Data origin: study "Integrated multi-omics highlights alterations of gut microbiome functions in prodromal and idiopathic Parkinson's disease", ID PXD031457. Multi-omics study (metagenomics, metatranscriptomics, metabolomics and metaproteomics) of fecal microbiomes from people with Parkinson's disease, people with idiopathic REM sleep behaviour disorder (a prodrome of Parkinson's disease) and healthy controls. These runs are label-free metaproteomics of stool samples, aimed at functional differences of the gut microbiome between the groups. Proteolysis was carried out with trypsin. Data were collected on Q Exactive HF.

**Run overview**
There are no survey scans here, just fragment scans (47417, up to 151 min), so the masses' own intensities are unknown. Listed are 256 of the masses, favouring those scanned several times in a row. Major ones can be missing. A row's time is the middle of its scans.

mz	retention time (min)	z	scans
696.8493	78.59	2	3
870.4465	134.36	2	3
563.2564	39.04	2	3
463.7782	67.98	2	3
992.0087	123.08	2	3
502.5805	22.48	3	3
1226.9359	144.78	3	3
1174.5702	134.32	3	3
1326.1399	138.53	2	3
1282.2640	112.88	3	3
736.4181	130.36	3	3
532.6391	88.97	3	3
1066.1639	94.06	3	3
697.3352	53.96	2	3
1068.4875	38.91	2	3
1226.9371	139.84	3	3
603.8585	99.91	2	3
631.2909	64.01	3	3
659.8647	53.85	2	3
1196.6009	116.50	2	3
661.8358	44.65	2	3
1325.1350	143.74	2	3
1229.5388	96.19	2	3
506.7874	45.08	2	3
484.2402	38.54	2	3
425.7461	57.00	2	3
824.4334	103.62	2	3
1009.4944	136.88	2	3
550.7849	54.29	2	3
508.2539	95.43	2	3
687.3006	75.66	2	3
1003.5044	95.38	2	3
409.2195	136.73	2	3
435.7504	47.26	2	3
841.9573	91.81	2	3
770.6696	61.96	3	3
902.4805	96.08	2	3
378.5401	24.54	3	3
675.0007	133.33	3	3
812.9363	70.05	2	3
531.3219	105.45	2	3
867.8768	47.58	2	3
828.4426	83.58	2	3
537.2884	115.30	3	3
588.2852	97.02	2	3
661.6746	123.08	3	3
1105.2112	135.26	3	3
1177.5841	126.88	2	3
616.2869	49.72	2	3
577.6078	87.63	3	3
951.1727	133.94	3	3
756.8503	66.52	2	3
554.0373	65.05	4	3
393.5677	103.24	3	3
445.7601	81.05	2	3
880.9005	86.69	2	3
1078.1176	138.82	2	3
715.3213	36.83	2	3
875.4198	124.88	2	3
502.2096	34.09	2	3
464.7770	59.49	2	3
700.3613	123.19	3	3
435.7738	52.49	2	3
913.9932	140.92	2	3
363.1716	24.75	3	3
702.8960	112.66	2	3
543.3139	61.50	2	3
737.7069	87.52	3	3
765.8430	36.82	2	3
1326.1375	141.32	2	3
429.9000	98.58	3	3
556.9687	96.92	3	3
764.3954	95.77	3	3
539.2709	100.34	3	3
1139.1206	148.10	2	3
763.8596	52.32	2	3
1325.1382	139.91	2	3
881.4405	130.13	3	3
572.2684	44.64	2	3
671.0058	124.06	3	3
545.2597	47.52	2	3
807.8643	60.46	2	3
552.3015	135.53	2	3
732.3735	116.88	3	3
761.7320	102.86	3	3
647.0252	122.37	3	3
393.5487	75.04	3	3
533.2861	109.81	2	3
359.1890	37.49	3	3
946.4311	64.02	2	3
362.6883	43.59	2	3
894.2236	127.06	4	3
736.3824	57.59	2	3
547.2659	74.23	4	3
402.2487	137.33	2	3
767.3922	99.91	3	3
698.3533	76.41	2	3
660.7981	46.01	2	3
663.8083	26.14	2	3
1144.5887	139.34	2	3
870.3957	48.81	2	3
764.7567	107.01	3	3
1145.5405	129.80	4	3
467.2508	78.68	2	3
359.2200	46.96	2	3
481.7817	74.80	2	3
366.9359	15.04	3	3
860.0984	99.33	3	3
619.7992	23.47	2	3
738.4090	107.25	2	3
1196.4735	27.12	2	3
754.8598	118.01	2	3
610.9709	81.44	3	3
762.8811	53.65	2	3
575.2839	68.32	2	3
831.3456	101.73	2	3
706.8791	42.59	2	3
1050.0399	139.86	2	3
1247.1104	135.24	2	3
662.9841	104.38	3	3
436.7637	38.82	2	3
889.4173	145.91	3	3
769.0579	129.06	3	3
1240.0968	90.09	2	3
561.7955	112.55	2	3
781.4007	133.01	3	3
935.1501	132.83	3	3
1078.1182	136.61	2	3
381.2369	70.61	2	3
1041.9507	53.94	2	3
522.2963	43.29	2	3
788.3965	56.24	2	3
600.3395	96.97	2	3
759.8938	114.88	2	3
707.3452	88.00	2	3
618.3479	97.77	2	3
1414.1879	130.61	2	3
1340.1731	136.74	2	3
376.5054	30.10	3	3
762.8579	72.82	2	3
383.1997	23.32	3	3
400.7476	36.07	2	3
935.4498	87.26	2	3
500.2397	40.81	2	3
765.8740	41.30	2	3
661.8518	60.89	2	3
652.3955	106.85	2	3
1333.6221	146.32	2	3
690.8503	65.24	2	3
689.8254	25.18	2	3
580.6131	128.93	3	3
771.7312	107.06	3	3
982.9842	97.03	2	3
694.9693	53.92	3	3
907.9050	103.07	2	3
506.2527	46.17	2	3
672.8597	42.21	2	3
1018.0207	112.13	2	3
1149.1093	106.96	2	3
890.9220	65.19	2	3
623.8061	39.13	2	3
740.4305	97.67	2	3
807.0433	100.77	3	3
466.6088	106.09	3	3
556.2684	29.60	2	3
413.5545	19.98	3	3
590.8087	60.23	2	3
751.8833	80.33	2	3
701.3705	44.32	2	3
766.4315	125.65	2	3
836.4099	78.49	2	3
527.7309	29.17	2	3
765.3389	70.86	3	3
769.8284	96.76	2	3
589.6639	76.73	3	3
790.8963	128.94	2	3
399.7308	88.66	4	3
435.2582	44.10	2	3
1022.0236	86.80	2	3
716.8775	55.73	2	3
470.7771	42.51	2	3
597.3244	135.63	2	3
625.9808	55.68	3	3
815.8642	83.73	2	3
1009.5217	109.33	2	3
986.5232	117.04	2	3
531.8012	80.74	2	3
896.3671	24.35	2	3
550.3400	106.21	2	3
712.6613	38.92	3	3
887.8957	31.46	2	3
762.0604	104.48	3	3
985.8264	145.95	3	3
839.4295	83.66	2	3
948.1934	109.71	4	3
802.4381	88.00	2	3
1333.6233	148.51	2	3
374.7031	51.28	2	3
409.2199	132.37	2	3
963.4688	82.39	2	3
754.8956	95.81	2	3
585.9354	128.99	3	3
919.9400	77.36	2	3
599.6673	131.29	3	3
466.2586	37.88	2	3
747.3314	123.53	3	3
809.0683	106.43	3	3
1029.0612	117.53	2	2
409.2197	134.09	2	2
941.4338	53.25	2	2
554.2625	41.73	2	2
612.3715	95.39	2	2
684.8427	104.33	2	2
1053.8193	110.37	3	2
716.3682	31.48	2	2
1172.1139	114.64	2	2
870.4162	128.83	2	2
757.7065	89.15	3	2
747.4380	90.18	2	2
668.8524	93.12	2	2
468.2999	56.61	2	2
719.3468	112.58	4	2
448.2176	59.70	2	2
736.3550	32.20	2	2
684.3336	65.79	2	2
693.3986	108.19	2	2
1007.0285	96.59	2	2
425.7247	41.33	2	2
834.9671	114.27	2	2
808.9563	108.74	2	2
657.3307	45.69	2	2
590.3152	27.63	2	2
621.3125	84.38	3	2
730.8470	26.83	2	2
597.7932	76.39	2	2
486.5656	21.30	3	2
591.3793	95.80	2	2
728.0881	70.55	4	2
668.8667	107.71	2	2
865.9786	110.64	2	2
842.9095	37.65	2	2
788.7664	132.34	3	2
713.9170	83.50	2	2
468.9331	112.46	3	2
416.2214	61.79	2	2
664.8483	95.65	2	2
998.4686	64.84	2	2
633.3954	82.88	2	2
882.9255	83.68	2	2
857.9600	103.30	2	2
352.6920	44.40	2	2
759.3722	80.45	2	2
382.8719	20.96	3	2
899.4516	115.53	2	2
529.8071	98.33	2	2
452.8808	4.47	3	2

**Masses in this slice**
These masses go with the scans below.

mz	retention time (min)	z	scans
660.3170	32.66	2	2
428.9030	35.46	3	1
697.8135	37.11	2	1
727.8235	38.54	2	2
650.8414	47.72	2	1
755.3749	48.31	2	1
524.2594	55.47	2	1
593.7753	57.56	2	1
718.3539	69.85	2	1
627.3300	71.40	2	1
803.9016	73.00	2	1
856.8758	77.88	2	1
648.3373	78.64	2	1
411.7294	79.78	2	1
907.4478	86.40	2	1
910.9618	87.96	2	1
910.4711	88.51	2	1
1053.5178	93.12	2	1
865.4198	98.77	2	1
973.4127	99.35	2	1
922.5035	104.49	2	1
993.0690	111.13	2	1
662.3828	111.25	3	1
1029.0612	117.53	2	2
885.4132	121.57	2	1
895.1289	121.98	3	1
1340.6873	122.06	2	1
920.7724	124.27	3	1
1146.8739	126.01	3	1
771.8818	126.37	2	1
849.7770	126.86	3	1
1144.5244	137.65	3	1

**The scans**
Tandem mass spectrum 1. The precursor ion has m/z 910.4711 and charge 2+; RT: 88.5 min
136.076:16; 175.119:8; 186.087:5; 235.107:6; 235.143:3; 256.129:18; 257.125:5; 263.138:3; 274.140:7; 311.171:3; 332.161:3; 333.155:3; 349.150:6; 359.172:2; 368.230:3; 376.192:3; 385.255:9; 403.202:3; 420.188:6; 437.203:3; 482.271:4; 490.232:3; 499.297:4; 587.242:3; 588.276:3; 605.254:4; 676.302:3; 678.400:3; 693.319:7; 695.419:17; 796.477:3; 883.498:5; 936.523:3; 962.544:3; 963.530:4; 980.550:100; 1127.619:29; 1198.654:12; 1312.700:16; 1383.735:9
Top hit: SSVYANAFPSTPVNPLR
P(correct): 0.99
Interpreted peaks:
136.076: imm(Y)
175.119: y1
186.087: internal-AN
235.107: internal-YA
235.143: internal-VY-CO
256.129: b3-H2O
257.125: internal-ANA
263.138: internal-VY
274.140: b3
311.171: internal-PVN
332.161: internal-FPS
333.155: internal-NAF
349.150: internal-YAN
368.230: y3-NH3
385.255: y3
420.188: internal-YANA
437.203: b4
482.271: y4-NH3
490.232: b5-H2O
499.297: y4
605.254: b6-NH3
693.319: b7
695.419: y6
883.498: y8
962.544: y9-H2O
963.530: y9-NH3
980.550: y9
1127.619: y10
1198.654: y11
1312.700: y12
1383.735: y13

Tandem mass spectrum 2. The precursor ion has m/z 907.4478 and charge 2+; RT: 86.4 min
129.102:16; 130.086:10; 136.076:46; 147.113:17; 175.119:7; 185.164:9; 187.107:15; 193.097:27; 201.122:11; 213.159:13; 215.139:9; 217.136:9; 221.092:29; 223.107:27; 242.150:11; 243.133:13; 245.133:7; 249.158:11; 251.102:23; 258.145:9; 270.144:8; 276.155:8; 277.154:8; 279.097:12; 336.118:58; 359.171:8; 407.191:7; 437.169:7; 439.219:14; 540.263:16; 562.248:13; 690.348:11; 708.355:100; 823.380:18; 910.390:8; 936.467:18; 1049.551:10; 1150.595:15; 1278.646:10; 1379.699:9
Top hit: GYDVTGATIIDPATYEK
P(correct): 0.99
Interpreted peaks:
129.102: y1-H2O
130.086: y1-NH3
136.076: imm(Y)
147.113: y1
193.097: a2
201.122: internal-VT
215.139: internal-TI
221.092: b2
251.102: internal-YD-CO
258.145: y2-H2O
270.144: internal-PAT
276.155: y2
279.097: internal-YD
336.118: b3
439.219: y3
540.263: y4
562.248: internal-PATYE
690.348: y13^2+
708.355: y6
823.380: y7
936.467: y8
1049.551: y9
1150.595: y10
1278.646: y12
1379.699: y13

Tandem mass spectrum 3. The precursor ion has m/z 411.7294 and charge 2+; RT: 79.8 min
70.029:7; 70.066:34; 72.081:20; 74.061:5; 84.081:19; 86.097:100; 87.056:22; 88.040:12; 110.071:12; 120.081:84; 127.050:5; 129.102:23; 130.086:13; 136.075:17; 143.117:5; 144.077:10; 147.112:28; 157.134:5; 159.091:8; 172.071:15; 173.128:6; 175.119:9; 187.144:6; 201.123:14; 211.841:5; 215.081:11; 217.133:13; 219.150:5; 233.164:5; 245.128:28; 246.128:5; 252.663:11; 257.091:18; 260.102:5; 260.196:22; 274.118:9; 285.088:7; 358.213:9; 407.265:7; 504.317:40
Top hit: NGFPFLK
P(correct): 0.98
Interpreted peaks:
70.066: imm(P)
84.081: imm(K-NH3)
86.097: imm(L/I)
87.056: a1
120.081: imm(F)
129.102: y1-H2O
130.086: y1-NH3
144.077: a2
147.112: y1
172.071: b2
217.133: internal-FP-CO
245.128: internal-FP
252.663: y4^2+
260.196: y2
358.213: internal-PFL
407.265: y3
504.317: y4

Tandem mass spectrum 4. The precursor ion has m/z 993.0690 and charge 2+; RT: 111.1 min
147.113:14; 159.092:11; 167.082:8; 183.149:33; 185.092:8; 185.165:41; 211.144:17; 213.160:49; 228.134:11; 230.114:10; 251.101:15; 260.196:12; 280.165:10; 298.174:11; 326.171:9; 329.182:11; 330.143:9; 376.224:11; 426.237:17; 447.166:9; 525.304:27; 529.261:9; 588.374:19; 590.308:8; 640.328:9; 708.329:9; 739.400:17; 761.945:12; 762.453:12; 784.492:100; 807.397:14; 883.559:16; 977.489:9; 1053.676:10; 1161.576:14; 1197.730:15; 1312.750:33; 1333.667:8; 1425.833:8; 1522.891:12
Top hit: LVYSPLN(deam)GSGLVPVTQVLK
P(correct): 0.99
Interpreted peaks:
147.113: y1
167.082: internal-SP-H2O
183.149: internal-PL-CO
185.092: internal-SP
185.165: a2
211.144: internal-PL
213.160: b2
228.134: internal-QV
230.114: internal-TQ
251.101: internal-YS
260.196: y2
280.165: internal-SPL-H2O
298.174: internal-SPL
326.171: internal-PLN(deam)
329.182: internal-VTQ
376.224: b3
426.237: internal-PVTQ
525.304: internal-PVTQV
588.374: y5
761.945: y15^2+
762.453: y15^2+ M+1
784.492: y7
883.559: y8
1053.676: y10
1197.730: y12
1312.750: y13
1425.833: y14
1522.891: y15

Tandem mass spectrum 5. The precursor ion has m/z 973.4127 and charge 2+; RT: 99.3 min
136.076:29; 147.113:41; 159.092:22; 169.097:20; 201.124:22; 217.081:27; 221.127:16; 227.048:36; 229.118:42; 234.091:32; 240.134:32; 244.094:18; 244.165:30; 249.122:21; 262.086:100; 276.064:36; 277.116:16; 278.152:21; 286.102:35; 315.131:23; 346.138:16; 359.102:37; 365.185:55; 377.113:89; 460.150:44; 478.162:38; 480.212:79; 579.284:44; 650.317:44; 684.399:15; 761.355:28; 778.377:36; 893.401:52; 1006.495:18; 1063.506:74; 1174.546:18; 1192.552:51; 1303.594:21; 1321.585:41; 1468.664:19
Top hit: TC(cam)DTFEEGIDQAVDSMK
P(correct): 0.99
Interpreted peaks:
147.113: y1
201.124: internal-ID-CO
217.081: internal-DT
221.127: internal-TF-CO
229.118: internal-ID
234.091: a2
244.094: internal-DQ
249.122: internal-TF
262.086: b2
276.064: internal-C(cam)D
277.116: internal-FE
278.152: y2
315.131: internal-DQA
359.102: b3-H2O
365.185: y3
377.113: b3
460.150: b4-H2O
478.162: b4
480.212: y4
579.284: y5
650.317: y6
761.355: y7-NH3
778.377: y7
893.401: y8
1006.495: y9
1063.506: y10
1174.546: y11-H2O
1192.552: y11
1303.594: y12-H2O
1321.585: y12
1468.664: y13

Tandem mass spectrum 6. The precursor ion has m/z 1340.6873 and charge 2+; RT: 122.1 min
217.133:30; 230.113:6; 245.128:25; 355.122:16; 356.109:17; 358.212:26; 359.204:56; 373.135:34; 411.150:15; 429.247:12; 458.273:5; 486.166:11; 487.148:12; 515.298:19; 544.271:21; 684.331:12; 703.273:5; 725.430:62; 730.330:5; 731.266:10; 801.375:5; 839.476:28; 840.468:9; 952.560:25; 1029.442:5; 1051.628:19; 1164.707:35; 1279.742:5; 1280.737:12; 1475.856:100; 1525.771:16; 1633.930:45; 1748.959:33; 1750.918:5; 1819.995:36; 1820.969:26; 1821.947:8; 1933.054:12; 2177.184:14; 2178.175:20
Top hit: QEDMPFLADGTPVDIVLNPLGVPSR
P(correct): 0.99
Interpreted peaks:
230.113: a2
245.128: y2-NH3
355.122: b3-H2O
356.109: b3-NH3
358.212: internal-PFL
359.204: y3
373.135: b3
458.273: y4
486.166: b4-H2O
487.148: b4-NH3
515.298: y5
725.430: y7
731.266: b6-NH3
839.476: y8
952.560: y9
1029.442: b9-H2O
1051.628: y10
1164.707: y11
1279.742: y12
1475.856: y14
1633.930: y16
1748.959: y17
1819.995: y18
1933.054: y19
2177.184: y21
2178.175: y21 M+1

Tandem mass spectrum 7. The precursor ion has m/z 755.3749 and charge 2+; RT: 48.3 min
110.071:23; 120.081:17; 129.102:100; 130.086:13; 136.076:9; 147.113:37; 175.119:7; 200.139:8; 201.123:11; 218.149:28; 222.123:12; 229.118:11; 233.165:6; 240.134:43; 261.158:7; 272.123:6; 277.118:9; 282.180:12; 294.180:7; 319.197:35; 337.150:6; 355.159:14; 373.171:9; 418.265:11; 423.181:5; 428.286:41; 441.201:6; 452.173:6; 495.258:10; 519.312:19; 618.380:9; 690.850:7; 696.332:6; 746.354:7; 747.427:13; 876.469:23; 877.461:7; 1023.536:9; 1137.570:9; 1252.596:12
Top hit: EKDNFEEVTVTAK
P(correct): 0.99
Interpreted peaks:
120.081: imm(F)
129.102: y1-H2O
130.086: y1-NH3
147.113: y1
200.139: y2-H2O
201.123: y2-NH3
218.149: y2
229.118: internal-EV
240.134: b2-H2O
277.118: internal-FE
319.197: y3
355.159: b3-H2O
373.171: b3
418.265: y4
519.312: y5
618.380: y6
690.850: y12^2+
747.427: y7
876.469: y8
1023.536: y9
1137.570: y10
1252.596: y11

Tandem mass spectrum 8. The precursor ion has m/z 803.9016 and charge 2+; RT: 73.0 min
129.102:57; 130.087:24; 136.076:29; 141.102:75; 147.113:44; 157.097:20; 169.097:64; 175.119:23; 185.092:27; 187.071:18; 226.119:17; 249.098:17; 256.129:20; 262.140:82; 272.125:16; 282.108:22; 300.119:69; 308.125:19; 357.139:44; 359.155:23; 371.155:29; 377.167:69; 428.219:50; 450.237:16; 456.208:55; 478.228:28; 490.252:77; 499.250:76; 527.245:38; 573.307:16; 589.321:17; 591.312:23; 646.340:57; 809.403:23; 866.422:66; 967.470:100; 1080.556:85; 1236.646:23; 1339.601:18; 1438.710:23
Top hit: APSDGVITGYGVIDDK
P(correct): 0.99
Interpreted peaks:
129.102: y1-H2O
130.087: y1-NH3
136.076: imm(Y)
141.102: a2
147.113: y1
157.097: internal-GV
169.097: b2
185.092: internal-PS
256.129: b3
262.140: y2
272.125: internal-DGV
282.108: internal-PSD-H2O
300.119: internal-PSD
357.139: internal-PSDG
359.155: y3-H2O
371.155: b4
377.167: y3
456.208: internal-PSDGV
490.252: y4
499.250: a6
527.245: b6
589.321: y5
646.340: y6
809.403: y7
866.422: y8
967.470: y9
1080.556: y10
1236.646: y12
1438.710: y14

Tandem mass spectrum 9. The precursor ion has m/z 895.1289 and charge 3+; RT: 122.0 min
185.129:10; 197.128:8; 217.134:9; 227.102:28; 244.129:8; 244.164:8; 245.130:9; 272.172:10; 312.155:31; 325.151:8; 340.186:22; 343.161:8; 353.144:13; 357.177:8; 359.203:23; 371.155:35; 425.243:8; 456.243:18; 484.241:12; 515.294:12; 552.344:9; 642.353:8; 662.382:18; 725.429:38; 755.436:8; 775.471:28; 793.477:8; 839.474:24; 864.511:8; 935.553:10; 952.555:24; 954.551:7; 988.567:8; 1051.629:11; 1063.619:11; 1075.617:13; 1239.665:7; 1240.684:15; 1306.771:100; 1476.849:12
Top hit: QEDMPFLADGTPVDIVLNPLGVPSR at M+3
P(correct): 0.90
Interpreted peaks:
312.155: internal-PVD
357.177: internal-LADG
359.203: y3
371.155: internal-DGTP
515.294: y5
725.429: y7
839.474: y8
952.555: y9
1051.629: y10

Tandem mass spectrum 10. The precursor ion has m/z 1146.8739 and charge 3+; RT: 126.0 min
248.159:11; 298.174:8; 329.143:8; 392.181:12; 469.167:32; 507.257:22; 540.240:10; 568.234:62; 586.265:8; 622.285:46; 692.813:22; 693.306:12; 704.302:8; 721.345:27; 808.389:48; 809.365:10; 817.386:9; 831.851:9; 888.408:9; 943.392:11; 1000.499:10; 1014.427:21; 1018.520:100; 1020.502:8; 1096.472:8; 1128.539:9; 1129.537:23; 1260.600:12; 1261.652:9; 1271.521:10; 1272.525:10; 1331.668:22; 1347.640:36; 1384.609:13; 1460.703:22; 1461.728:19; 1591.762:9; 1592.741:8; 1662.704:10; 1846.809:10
Top hit: DSEHVPMFAEQLYDLAMLSNQPLSVDQMTK at M+1
P(correct): 0.99
Interpreted peaks:
248.159: y2
298.174: internal-PLS
329.143: internal-AEQ
392.181: internal-LYD
469.167: b4
507.257: y4
540.240: a5
568.234: b5
622.285: y5
692.813: b12^2+
704.302: internal-PMFAEQ
721.345: y6
808.389: y7
831.851: b14^2+
888.408: b15^2+
943.392: b8
1000.499: y9-H2O
1014.427: b9
1018.520: y9
1129.537: y10-NH3
1260.600: y11
1271.521: b11
1272.525: b11 M+1
1347.640: y12
1384.609: b12
1460.703: y13
1591.762: y14
1662.704: b14
1846.809: b16

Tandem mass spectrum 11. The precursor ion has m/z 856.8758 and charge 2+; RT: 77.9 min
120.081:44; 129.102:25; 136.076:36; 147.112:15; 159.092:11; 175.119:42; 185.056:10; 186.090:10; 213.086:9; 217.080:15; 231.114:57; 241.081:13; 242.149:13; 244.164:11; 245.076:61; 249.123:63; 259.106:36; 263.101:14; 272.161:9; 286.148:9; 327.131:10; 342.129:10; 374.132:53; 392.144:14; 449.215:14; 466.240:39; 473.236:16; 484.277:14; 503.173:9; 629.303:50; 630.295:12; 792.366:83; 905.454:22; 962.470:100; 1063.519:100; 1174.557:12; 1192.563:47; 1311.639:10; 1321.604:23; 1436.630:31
Top hit: EFDEETGLYYYGAR
P(correct): 0.99
Interpreted peaks:
120.081: imm(F)
136.076: imm(Y)
175.119: y1
217.080: internal-DE-CO
245.076: internal-DE
249.123: a2
259.106: b2-H2O
263.101: internal-FD
272.161: internal-TGL
286.148: y3-NH3
327.131: internal-YY
374.132: b3-H2O
392.144: b3
449.215: y4-NH3
466.240: y4
503.173: b4-H2O
629.303: y5
792.366: y6
905.454: y7
962.470: y8
1063.519: y9
1174.557: y10-H2O
1192.563: y10
1321.604: y11
1436.630: y12

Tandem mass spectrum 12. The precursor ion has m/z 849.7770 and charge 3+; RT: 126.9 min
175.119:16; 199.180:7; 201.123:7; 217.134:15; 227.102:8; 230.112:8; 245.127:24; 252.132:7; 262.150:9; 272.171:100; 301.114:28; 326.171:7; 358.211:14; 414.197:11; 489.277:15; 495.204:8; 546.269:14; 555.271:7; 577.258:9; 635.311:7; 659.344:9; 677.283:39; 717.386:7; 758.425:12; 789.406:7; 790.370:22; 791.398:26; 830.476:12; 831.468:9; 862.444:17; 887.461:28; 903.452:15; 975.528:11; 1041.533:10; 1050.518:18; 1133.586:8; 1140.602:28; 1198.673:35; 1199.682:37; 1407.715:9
Top hit: TQSMTDAAN(deam)SIIIPATVLIDNISR at M+2
P(correct): 0.85
Interpreted peaks:
175.119: y1
230.112: b2
245.127: y2-NH3
262.150: y2
358.211: y3-NH3
489.277: y4
717.386: y6
830.476: y7
1198.673: y11
1199.682: y11 M+1

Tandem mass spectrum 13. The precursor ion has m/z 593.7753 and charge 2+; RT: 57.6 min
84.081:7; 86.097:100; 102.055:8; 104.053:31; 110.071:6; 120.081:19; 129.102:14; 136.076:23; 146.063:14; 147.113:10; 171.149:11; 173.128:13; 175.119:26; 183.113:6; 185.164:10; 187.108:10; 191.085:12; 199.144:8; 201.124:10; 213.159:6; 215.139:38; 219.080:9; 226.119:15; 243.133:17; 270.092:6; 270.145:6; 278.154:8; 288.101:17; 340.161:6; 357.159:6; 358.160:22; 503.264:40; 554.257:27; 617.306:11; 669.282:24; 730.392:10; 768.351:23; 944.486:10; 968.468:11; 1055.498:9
Top hit: MSSLVDYTDR
P(correct): 0.99
Interpreted peaks:
86.097: imm(L/I)
104.053: imm(M)
136.076: imm(Y)
173.128: internal-SL-CO
175.119: y1
183.113: internal-SL-H2O
185.164: internal-LV-CO
191.085: a2
201.124: internal-SL
213.159: internal-LV
219.080: b2
288.101: b3-H2O
554.257: y4
669.282: y5
768.351: y6
968.468: y8
1055.498: y9

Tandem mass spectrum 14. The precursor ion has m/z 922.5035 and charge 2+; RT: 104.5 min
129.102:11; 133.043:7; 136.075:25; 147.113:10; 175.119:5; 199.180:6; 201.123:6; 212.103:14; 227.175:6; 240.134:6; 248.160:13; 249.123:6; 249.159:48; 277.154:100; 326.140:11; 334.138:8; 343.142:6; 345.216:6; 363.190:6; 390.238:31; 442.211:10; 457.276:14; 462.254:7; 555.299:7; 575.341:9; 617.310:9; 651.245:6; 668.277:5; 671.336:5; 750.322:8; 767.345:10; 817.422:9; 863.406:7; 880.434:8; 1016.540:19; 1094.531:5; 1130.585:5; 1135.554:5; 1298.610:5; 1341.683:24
Top hit: YLLLPNNPNMVIVDTK
P(correct): 0.99
Interpreted peaks:
129.102: y1-H2O
136.075: imm(Y)
147.113: y1
199.180: internal-LL-CO
212.103: internal-PN
227.175: internal-LL
248.160: y2
249.159: a2
277.154: b2
343.142: internal-PNM
363.190: y3
390.238: b3
442.211: internal-PNMV
462.254: y4
575.341: y5
668.277: internal-PNNPNM
671.336: y12^2+
1016.540: y9
1130.585: y10
1341.683: y12

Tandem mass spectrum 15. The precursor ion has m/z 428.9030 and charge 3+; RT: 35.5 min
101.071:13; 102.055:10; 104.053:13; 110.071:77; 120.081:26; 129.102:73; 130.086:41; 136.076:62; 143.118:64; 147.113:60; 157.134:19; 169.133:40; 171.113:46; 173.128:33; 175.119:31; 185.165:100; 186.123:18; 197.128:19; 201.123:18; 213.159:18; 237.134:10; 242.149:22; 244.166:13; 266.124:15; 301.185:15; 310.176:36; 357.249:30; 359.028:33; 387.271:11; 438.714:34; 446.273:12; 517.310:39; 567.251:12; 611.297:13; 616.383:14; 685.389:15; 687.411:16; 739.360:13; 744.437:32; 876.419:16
Top hit: LVPVHQTAEYK
P(correct): 0.99
Interpreted peaks:
101.071: imm(Q)
102.055: imm(E)
110.071: imm(H)
129.102: y1-H2O
130.086: y1-NH3
136.076: imm(Y)
147.113: y1
185.165: a2
213.159: b2
310.176: y2
438.714: y7^2+
611.297: y5
739.360: y6
876.419: y7

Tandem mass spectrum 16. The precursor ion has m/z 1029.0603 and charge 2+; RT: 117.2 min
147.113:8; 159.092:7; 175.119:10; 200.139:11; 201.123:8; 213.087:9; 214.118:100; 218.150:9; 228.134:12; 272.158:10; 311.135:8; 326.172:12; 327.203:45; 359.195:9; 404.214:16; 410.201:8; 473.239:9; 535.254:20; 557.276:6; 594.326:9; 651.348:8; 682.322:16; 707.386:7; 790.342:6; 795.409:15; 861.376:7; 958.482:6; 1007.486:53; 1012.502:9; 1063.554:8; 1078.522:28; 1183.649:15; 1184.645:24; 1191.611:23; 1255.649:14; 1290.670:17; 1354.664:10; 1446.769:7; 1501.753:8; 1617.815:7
Top hit: VNIIGNGVVLAPDLFMGEAK
P(correct): 0.99
Interpreted peaks:
147.113: y1
200.139: y2-H2O
201.123: y2-NH3
213.087: internal-PD
214.118: b2
218.150: y2
228.134: internal-NI
326.172: internal-PDL
327.203: b3
404.214: y4
473.239: internal-PDLF
535.254: y5
594.326: b6-NH3
651.348: b7-NH3
682.322: y6
795.409: y7
1007.486: y9
1078.522: y10
1191.611: y11
1290.670: y12
1446.769: y14

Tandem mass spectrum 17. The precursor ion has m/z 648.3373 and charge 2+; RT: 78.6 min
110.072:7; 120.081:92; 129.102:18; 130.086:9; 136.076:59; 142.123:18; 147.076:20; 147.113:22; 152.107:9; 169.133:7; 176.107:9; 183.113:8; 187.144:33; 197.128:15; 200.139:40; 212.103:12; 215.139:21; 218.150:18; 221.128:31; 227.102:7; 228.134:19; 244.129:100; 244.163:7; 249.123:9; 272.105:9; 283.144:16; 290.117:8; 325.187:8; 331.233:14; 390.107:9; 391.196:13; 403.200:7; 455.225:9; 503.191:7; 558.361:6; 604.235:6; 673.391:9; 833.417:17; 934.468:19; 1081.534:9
Top hit: LTFTC(cam)DNILAK
P(correct): 0.99
Interpreted peaks:
120.081: imm(F)
129.102: y1-H2O
130.086: y1-NH3
147.113: y1
187.144: a2
197.128: b2-H2O
200.139: y2-H2O
215.139: b2
218.150: y2
331.233: y3
390.107: internal-C(cam)DN
503.191: internal-C(cam)DNI
558.361: y5
673.391: y6
833.417: y7
934.468: y8
1081.534: y9

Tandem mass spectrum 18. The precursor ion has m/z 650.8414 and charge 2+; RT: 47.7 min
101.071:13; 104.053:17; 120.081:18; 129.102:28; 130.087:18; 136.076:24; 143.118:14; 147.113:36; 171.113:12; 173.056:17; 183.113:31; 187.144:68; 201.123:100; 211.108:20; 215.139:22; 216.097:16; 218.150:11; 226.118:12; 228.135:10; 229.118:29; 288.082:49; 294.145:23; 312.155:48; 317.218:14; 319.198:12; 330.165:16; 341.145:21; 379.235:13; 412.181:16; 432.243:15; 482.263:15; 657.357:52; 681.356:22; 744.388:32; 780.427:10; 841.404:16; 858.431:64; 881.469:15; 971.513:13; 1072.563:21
Top hit: EVTINSPQDAVK
P(correct): 0.99
Interpreted peaks:
101.071: imm(Q)
129.102: y1-H2O
130.087: y1-NH3
143.118: internal-AV-CO
147.113: y1
171.113: internal-AV
187.144: internal-TI-CO
201.123: a2
211.108: b2-H2O
215.139: internal-TI
226.118: internal-PQ
228.135: internal-IN
229.118: b2
312.155: b3-H2O
317.218: y3
330.165: b3
341.145: internal-PQD
412.181: internal-PQDA
432.243: y4
657.357: y6
744.388: y7
841.404: y8-NH3
858.431: y8
971.513: y9
1072.563: y10

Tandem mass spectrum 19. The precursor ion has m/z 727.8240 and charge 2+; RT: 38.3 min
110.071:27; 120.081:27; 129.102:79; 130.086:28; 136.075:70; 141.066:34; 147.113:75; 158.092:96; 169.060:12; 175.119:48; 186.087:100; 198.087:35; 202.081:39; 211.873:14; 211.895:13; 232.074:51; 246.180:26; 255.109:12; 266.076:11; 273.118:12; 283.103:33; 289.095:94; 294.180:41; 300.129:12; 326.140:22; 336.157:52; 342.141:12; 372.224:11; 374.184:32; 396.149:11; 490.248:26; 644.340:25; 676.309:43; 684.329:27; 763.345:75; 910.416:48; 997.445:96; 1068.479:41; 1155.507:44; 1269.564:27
Top hit: NANSASFSGEDEVK
P(correct): 0.99
Interpreted peaks:
120.081: imm(F)
129.102: y1-H2O
130.086: y1-NH3
147.113: y1
158.092: a2
169.060: b2-NH3
186.087: b2
202.081: internal-NS
246.180: y2
255.109: internal-ANS-H2O
273.118: internal-ANS
283.103: b3-NH3
300.129: b3
490.248: y4
676.309: y6
763.345: y7
910.416: y8
997.445: y9
1068.479: y10
1155.507: y11
1269.564: y12

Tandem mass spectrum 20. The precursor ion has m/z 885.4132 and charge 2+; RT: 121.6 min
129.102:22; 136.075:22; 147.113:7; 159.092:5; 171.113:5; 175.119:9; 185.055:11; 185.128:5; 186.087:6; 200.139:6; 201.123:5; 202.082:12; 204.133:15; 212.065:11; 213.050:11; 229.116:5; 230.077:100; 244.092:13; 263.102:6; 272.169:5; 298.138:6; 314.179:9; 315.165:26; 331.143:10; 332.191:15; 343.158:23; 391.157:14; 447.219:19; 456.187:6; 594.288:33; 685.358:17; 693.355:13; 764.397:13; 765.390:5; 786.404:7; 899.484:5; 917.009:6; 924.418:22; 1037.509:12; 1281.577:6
Top hit: DNIFDQIC(cam)AVFDQGK
P(correct): 0.99
Interpreted peaks:
129.102: y1-H2O
147.113: y1
171.113: internal-AV
186.087: internal-QG
202.082: a2
204.133: y2
212.065: b2-H2O
213.050: b2-NH3
230.077: b2
244.092: internal-DQ
263.102: internal-FD
315.165: a3
331.143: internal-C(cam)AV
332.191: y3
343.158: b3
447.219: y4
594.288: y5
693.355: y6
764.397: y7
924.418: y8
1037.509: y9

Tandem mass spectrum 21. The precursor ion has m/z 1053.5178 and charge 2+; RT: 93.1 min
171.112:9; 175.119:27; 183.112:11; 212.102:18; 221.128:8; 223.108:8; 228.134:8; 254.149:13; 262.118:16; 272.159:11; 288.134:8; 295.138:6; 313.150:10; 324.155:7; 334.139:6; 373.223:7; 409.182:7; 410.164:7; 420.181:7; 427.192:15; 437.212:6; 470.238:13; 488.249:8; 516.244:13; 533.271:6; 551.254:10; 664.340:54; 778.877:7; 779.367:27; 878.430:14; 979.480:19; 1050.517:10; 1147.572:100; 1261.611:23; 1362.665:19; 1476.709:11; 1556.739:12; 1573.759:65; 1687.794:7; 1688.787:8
Top hit: IGTFNPNTNPATVDLNFDR
P(correct): 0.99
Interpreted peaks:
171.112: b2
175.119: y1
212.102: internal-NP
228.134: internal-LN
254.149: b3-H2O
262.118: internal-FN
272.159: b3
295.138: internal-PNT-H2O
313.150: internal-PNT
420.181: y3-NH3
427.192: internal-NPNT
437.212: y3
516.244: b5-NH3
533.271: b5
551.254: y4
664.340: y5
778.877: y14-NH3^2+
779.367: y6
878.430: y7
979.480: y8
1050.517: y9
1147.572: y10
1261.611: y11
1362.665: y12
1476.709: y13
1556.739: y14-NH3
1573.759: y14
1687.794: y15
1688.787: y15 M+1

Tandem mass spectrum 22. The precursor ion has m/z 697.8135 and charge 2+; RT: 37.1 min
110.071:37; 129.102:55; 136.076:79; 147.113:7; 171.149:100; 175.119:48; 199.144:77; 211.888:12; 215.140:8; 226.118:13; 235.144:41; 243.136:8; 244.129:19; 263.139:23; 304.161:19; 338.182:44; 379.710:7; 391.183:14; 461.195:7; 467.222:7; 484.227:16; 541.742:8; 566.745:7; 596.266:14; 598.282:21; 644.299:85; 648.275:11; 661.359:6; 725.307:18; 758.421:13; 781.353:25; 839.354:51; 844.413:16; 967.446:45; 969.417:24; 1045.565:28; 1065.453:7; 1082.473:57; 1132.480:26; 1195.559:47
Top hit: VYYGMHPNEER
P(correct): 0.65
Alternative assignments: VYYGMHPDEQR [0.35]
The evidence is split between these peptides.
Interpreted peaks for the first candidate:
110.071: imm(H)
136.076: imm(Y)
175.119: y1
235.144: a2
263.139: b2
304.161: y2
391.183: y6^2+
566.745: y9^2+
644.299: y5
648.275: y10^2+
781.353: y6
969.417: y8
1132.480: y9

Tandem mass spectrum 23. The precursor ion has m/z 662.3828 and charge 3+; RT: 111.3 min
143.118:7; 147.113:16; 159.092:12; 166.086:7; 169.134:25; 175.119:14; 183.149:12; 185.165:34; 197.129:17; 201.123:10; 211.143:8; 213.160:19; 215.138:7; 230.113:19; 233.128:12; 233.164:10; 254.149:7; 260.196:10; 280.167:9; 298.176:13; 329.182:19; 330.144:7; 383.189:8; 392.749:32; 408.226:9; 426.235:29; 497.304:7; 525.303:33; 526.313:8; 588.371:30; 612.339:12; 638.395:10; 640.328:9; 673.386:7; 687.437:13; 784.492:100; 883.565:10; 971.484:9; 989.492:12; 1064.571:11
The same neutral mass as scan 4, in a different charge state and at about the same time. Recurring here: scan 4's b2, y1, y2, y5, y7 and y8.
Top hit: LVYSPLN(deam)GSGLVPVTQVLK
P(correct): 0.90
Interpreted peaks:
147.113: y1
169.134: internal-VP-CO
183.149: internal-PL-CO
185.165: a2
197.129: internal-VP
201.123: internal-VT
211.143: internal-PL
213.160: b2
230.113: internal-TQ
260.196: y2
280.167: internal-SPL-H2O
298.176: internal-SPL
329.182: internal-VTQ
383.189: internal-PLN(deam)G
392.749: y7^2+
426.235: internal-PVTQ
525.303: internal-PVTQV
588.371: y5
673.386: b6
687.437: y6
784.492: y7
883.565: y8
971.484: b10-H2O
989.492: b10

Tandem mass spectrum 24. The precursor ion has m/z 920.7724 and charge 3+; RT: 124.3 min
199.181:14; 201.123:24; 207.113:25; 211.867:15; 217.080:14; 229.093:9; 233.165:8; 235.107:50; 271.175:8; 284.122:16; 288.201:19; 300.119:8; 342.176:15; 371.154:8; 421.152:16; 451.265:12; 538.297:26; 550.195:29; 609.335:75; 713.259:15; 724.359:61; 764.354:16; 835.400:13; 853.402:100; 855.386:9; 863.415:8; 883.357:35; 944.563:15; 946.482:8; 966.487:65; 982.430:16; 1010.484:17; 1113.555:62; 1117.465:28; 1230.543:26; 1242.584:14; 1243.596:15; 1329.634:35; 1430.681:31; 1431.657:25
Top hit: YALPYC(cam)EYGLVTSEFIEDASYLR at M+1
P(correct): 0.99
Interpreted peaks:
201.123: internal-VT
207.113: a2
217.080: internal-SE
235.107: b2
271.175: y2-NH3
288.201: y2
421.152: internal-PYC(cam)
451.265: y3
538.297: y4
550.195: internal-PYC(cam)E
609.335: y5
713.259: internal-PYC(cam)EY
724.359: y6
835.400: y7-H2O
853.402: y7
966.487: y8
1113.555: y9
1117.465: b9
1230.543: b10
1242.584: y10
1243.596: y10 M+1
1430.681: b12

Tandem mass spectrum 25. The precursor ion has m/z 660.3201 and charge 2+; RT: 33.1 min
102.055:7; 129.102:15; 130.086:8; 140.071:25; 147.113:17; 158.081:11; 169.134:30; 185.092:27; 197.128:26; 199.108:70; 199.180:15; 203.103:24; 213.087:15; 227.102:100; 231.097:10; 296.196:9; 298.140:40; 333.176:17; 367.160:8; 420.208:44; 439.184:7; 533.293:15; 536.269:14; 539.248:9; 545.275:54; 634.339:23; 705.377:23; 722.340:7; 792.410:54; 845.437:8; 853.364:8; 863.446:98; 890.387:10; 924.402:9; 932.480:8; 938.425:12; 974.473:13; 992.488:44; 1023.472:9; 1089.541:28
Top hit: ETPEASATISGEK
P(correct): 0.99
Interpreted peaks:
102.055: a1
129.102: y1-H2O
130.086: y1-NH3
147.113: y1
199.108: internal-TP
203.103: a2
213.087: b2-H2O
227.102: internal-PE
231.097: b2
298.140: internal-PEA
333.176: y3
420.208: y4
439.184: b4-H2O
533.293: y5
536.269: y11-H2O^2+
545.275: y11^2+
634.339: y6
705.377: y7
792.410: y8
845.437: y9-H2O
863.446: y9
974.473: y10-H2O
992.488: y10
1089.541: y11

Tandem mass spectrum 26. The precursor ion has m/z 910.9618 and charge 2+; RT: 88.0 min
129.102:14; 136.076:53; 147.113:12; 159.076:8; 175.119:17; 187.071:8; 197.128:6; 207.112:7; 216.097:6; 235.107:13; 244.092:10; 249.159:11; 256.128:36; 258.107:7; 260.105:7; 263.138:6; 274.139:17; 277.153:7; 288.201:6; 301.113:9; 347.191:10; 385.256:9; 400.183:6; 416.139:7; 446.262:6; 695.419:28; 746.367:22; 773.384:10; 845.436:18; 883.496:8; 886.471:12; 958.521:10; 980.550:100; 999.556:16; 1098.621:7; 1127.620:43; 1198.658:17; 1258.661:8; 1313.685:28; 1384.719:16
Compared with scan 1, this peptide measures about 0.98 Da heavier. The peaks in common include that scan's b3, y1, y3, y6, y8, y9, y10 and y11. Moved by the same mass: that scan's y12 to 1313.685, y13 to 1384.719.
Top hit: SSVYAN(deam)AFPSTPVNPLR
P(correct): 0.99
Interpreted peaks:
136.076: imm(Y)
159.076: internal-AN(deam)-CO
175.119: y1
187.071: internal-AN(deam)
197.128: internal-PV
207.112: internal-YA-CO
235.107: internal-YA
256.128: b3-H2O
258.107: internal-AN(deam)A
263.138: internal-VY
274.139: b3
288.201: y2
385.256: y3
695.419: y6
883.496: y8
980.550: y9
1127.620: y10
1198.658: y11
1313.685: y12
1384.719: y13

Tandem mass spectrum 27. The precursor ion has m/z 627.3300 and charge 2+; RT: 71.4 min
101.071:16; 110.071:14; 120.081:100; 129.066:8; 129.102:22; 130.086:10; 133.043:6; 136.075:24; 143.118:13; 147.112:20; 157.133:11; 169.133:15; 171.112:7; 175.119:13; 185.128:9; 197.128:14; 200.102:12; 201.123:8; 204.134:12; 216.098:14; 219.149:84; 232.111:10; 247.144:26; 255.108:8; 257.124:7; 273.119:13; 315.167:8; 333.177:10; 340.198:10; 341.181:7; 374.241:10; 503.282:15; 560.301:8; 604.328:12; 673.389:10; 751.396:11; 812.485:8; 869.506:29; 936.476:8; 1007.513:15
Top hit: FVAGQFTGLEGK
P(correct): 0.99
Interpreted peaks:
101.071: imm(Q)
120.081: imm(F)
129.066: internal-AG
129.102: y1-H2O
130.086: y1-NH3
143.118: internal-VA-CO
147.112: y1
171.112: internal-VA
204.134: y2
219.149: a2
247.144: b2
257.124: internal-AGQ
315.167: y3-H2O
333.177: y3
503.282: y5
604.328: y6
751.396: y7
936.476: y9
1007.513: y10

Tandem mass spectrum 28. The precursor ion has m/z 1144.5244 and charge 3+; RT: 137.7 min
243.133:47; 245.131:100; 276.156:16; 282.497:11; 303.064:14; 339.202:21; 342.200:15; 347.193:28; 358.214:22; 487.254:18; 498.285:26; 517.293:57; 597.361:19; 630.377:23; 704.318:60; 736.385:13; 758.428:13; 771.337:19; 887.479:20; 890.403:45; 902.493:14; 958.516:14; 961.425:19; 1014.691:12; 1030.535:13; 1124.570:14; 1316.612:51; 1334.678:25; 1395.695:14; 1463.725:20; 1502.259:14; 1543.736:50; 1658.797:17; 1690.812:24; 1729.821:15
Top hit: MLLEEETEC(cam)FC(cam)FLAGHESFAAAEGAIGIAEK at M+1
P(correct): 0.90
Interpreted peaks:
245.131: b2
276.156: y2
342.200: y7-H2O^2+
347.193: y3
358.214: b3
487.254: b4
517.293: y5
630.377: y6
758.428: y8
887.479: y9
958.516: y10
1334.678: y14
1463.725: y15

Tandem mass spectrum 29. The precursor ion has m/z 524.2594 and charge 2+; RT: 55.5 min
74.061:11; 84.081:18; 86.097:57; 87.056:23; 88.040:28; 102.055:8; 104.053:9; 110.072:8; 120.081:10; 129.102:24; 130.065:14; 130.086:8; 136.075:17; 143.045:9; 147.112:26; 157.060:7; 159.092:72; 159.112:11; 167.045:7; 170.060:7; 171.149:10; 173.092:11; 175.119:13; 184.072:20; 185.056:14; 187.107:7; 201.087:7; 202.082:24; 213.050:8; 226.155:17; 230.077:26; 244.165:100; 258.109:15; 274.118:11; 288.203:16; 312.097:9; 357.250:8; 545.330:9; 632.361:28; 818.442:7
Top hit: NDWSSTLPK
P(correct): 0.99
Interpreted peaks:
74.061: imm(T)
84.081: imm(K-NH3)
86.097: imm(L/I)
87.056: a1
88.040: imm(D)
129.102: y1-H2O
130.086: y1-NH3
147.112: y1
159.092: imm(W)
202.082: a2
213.050: b2-NH3
226.155: y2-H2O
230.077: b2
244.165: y2
274.118: internal-WS
357.250: y3
545.330: y5
632.361: y6
818.442: y7

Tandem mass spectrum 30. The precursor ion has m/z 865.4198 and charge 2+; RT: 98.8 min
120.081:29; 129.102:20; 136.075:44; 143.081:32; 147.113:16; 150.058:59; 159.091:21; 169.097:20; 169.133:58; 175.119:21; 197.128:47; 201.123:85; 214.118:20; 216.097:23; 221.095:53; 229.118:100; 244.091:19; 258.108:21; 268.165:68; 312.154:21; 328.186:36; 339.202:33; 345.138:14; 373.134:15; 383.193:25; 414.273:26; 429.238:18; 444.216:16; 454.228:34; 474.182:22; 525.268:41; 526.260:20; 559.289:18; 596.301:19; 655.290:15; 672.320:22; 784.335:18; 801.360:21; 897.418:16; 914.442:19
Top hit: unidentified

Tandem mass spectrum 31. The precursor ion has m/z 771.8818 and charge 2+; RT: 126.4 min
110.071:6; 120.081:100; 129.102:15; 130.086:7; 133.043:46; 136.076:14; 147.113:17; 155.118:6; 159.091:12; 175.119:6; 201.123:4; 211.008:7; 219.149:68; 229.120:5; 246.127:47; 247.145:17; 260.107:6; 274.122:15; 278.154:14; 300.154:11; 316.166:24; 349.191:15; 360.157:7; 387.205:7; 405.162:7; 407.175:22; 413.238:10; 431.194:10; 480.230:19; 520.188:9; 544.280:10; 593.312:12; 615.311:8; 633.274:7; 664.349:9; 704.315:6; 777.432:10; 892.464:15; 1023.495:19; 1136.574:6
Top hit: FVC(cam)LMDLALMAMK
P(correct): 0.99
Interpreted peaks:
120.081: imm(F)
129.102: y1-H2O
130.086: y1-NH3
133.043: imm(C(cam))
147.113: y1
201.123: internal-DL-CO
219.149: a2
229.120: internal-DL
246.127: internal-C(cam)L-CO
247.145: b2
260.107: internal-VC(cam)
274.122: internal-C(cam)L
278.154: y2
300.154: internal-DLA
316.166: internal-ALM
349.191: y3
360.157: internal-LMD
387.205: internal-ALMA
405.162: internal-C(cam)LM
407.175: b3
413.238: internal-DLAL
431.194: internal-MDLA
480.230: y4
520.188: internal-C(cam)LMD
593.312: y5
664.349: y6
777.432: y7
892.464: y8
1023.495: y9
1136.574: y10

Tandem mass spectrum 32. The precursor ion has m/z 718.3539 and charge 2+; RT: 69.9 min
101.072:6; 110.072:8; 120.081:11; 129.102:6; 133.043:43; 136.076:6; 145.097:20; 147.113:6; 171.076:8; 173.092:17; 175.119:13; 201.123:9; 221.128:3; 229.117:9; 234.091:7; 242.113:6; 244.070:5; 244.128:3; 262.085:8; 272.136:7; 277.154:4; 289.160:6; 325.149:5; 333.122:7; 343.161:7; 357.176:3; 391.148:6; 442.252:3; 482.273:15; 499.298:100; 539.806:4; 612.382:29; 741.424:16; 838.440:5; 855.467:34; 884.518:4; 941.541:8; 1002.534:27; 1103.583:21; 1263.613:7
Top hit: TAC(cam)TFNEIPLNR
P(correct): 0.99
Interpreted peaks:
120.081: imm(F)
133.043: imm(C(cam))
145.097: a2
173.092: b2
175.119: y1
234.091: internal-C(cam)T-CO
262.085: internal-C(cam)T
272.136: y2-NH3
289.160: y2
333.122: b3
357.176: internal-NEI
482.273: y4-NH3
499.298: y4
612.382: y5
741.424: y6
838.440: y7-NH3
855.467: y7
1002.534: y8
1103.583: y9
1263.613: y10

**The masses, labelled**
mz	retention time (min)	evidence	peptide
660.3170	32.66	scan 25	ETPEASATISGEK
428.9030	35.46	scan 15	LVPVHQTAEYK
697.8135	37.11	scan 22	VYYGMHPNEER (uncertain)
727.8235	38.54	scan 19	NANSASFSGEDEVK
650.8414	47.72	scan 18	EVTINSPQDAVK
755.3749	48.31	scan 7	EKDNFEEVTVTAK
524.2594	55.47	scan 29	NDWSSTLPK
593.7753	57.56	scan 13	MSSLVDYTDR
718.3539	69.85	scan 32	TAC(cam)TFNEIPLNR
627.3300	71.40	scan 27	FVAGQFTGLEGK
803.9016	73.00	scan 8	APSDGVITGYGVIDDK
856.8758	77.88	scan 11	EFDEETGLYYYGAR
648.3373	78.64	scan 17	LTFTC(cam)DNILAK
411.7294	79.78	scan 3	NGFPFLK
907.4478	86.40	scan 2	GYDVTGATIIDPATYEK
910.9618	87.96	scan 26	SSVYAN(deam)AFPSTPVNPLR
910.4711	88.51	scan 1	SSVYANAFPSTPVNPLR
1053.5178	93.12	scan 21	IGTFNPNTNPATVDLNFDR
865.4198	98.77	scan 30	not assigned
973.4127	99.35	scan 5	TC(cam)DTFEEGIDQAVDSMK
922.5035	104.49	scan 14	YLLLPNNPNMVIVDTK
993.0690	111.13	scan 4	LVYSPLN(deam)GSGLVPVTQVLK
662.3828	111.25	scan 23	LVYSPLN(deam)GSGLVPVTQVLK
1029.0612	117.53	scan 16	VNIIGNGVVLAPDLFMGEAK
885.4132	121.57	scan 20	DNIFDQIC(cam)AVFDQGK
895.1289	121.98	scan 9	QEDMPFLADGTPVDIVLNPLGVPSR at M+3
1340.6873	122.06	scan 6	QEDMPFLADGTPVDIVLNPLGVPSR
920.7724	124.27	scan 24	YALPYC(cam)EYGLVTSEFIEDASYLR at M+1
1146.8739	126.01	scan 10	DSEHVPMFAEQLYDLAMLSNQPLSVDQMTK at M+1
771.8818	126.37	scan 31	FVC(cam)LMDLALMAMK
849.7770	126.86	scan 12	TQSMTDAAN(deam)SIIIPATVLIDNISR at M+2
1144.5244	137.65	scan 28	MLLEEETEC(cam)FC(cam)FLAGHESFAAAEGAIGIAEK at M+1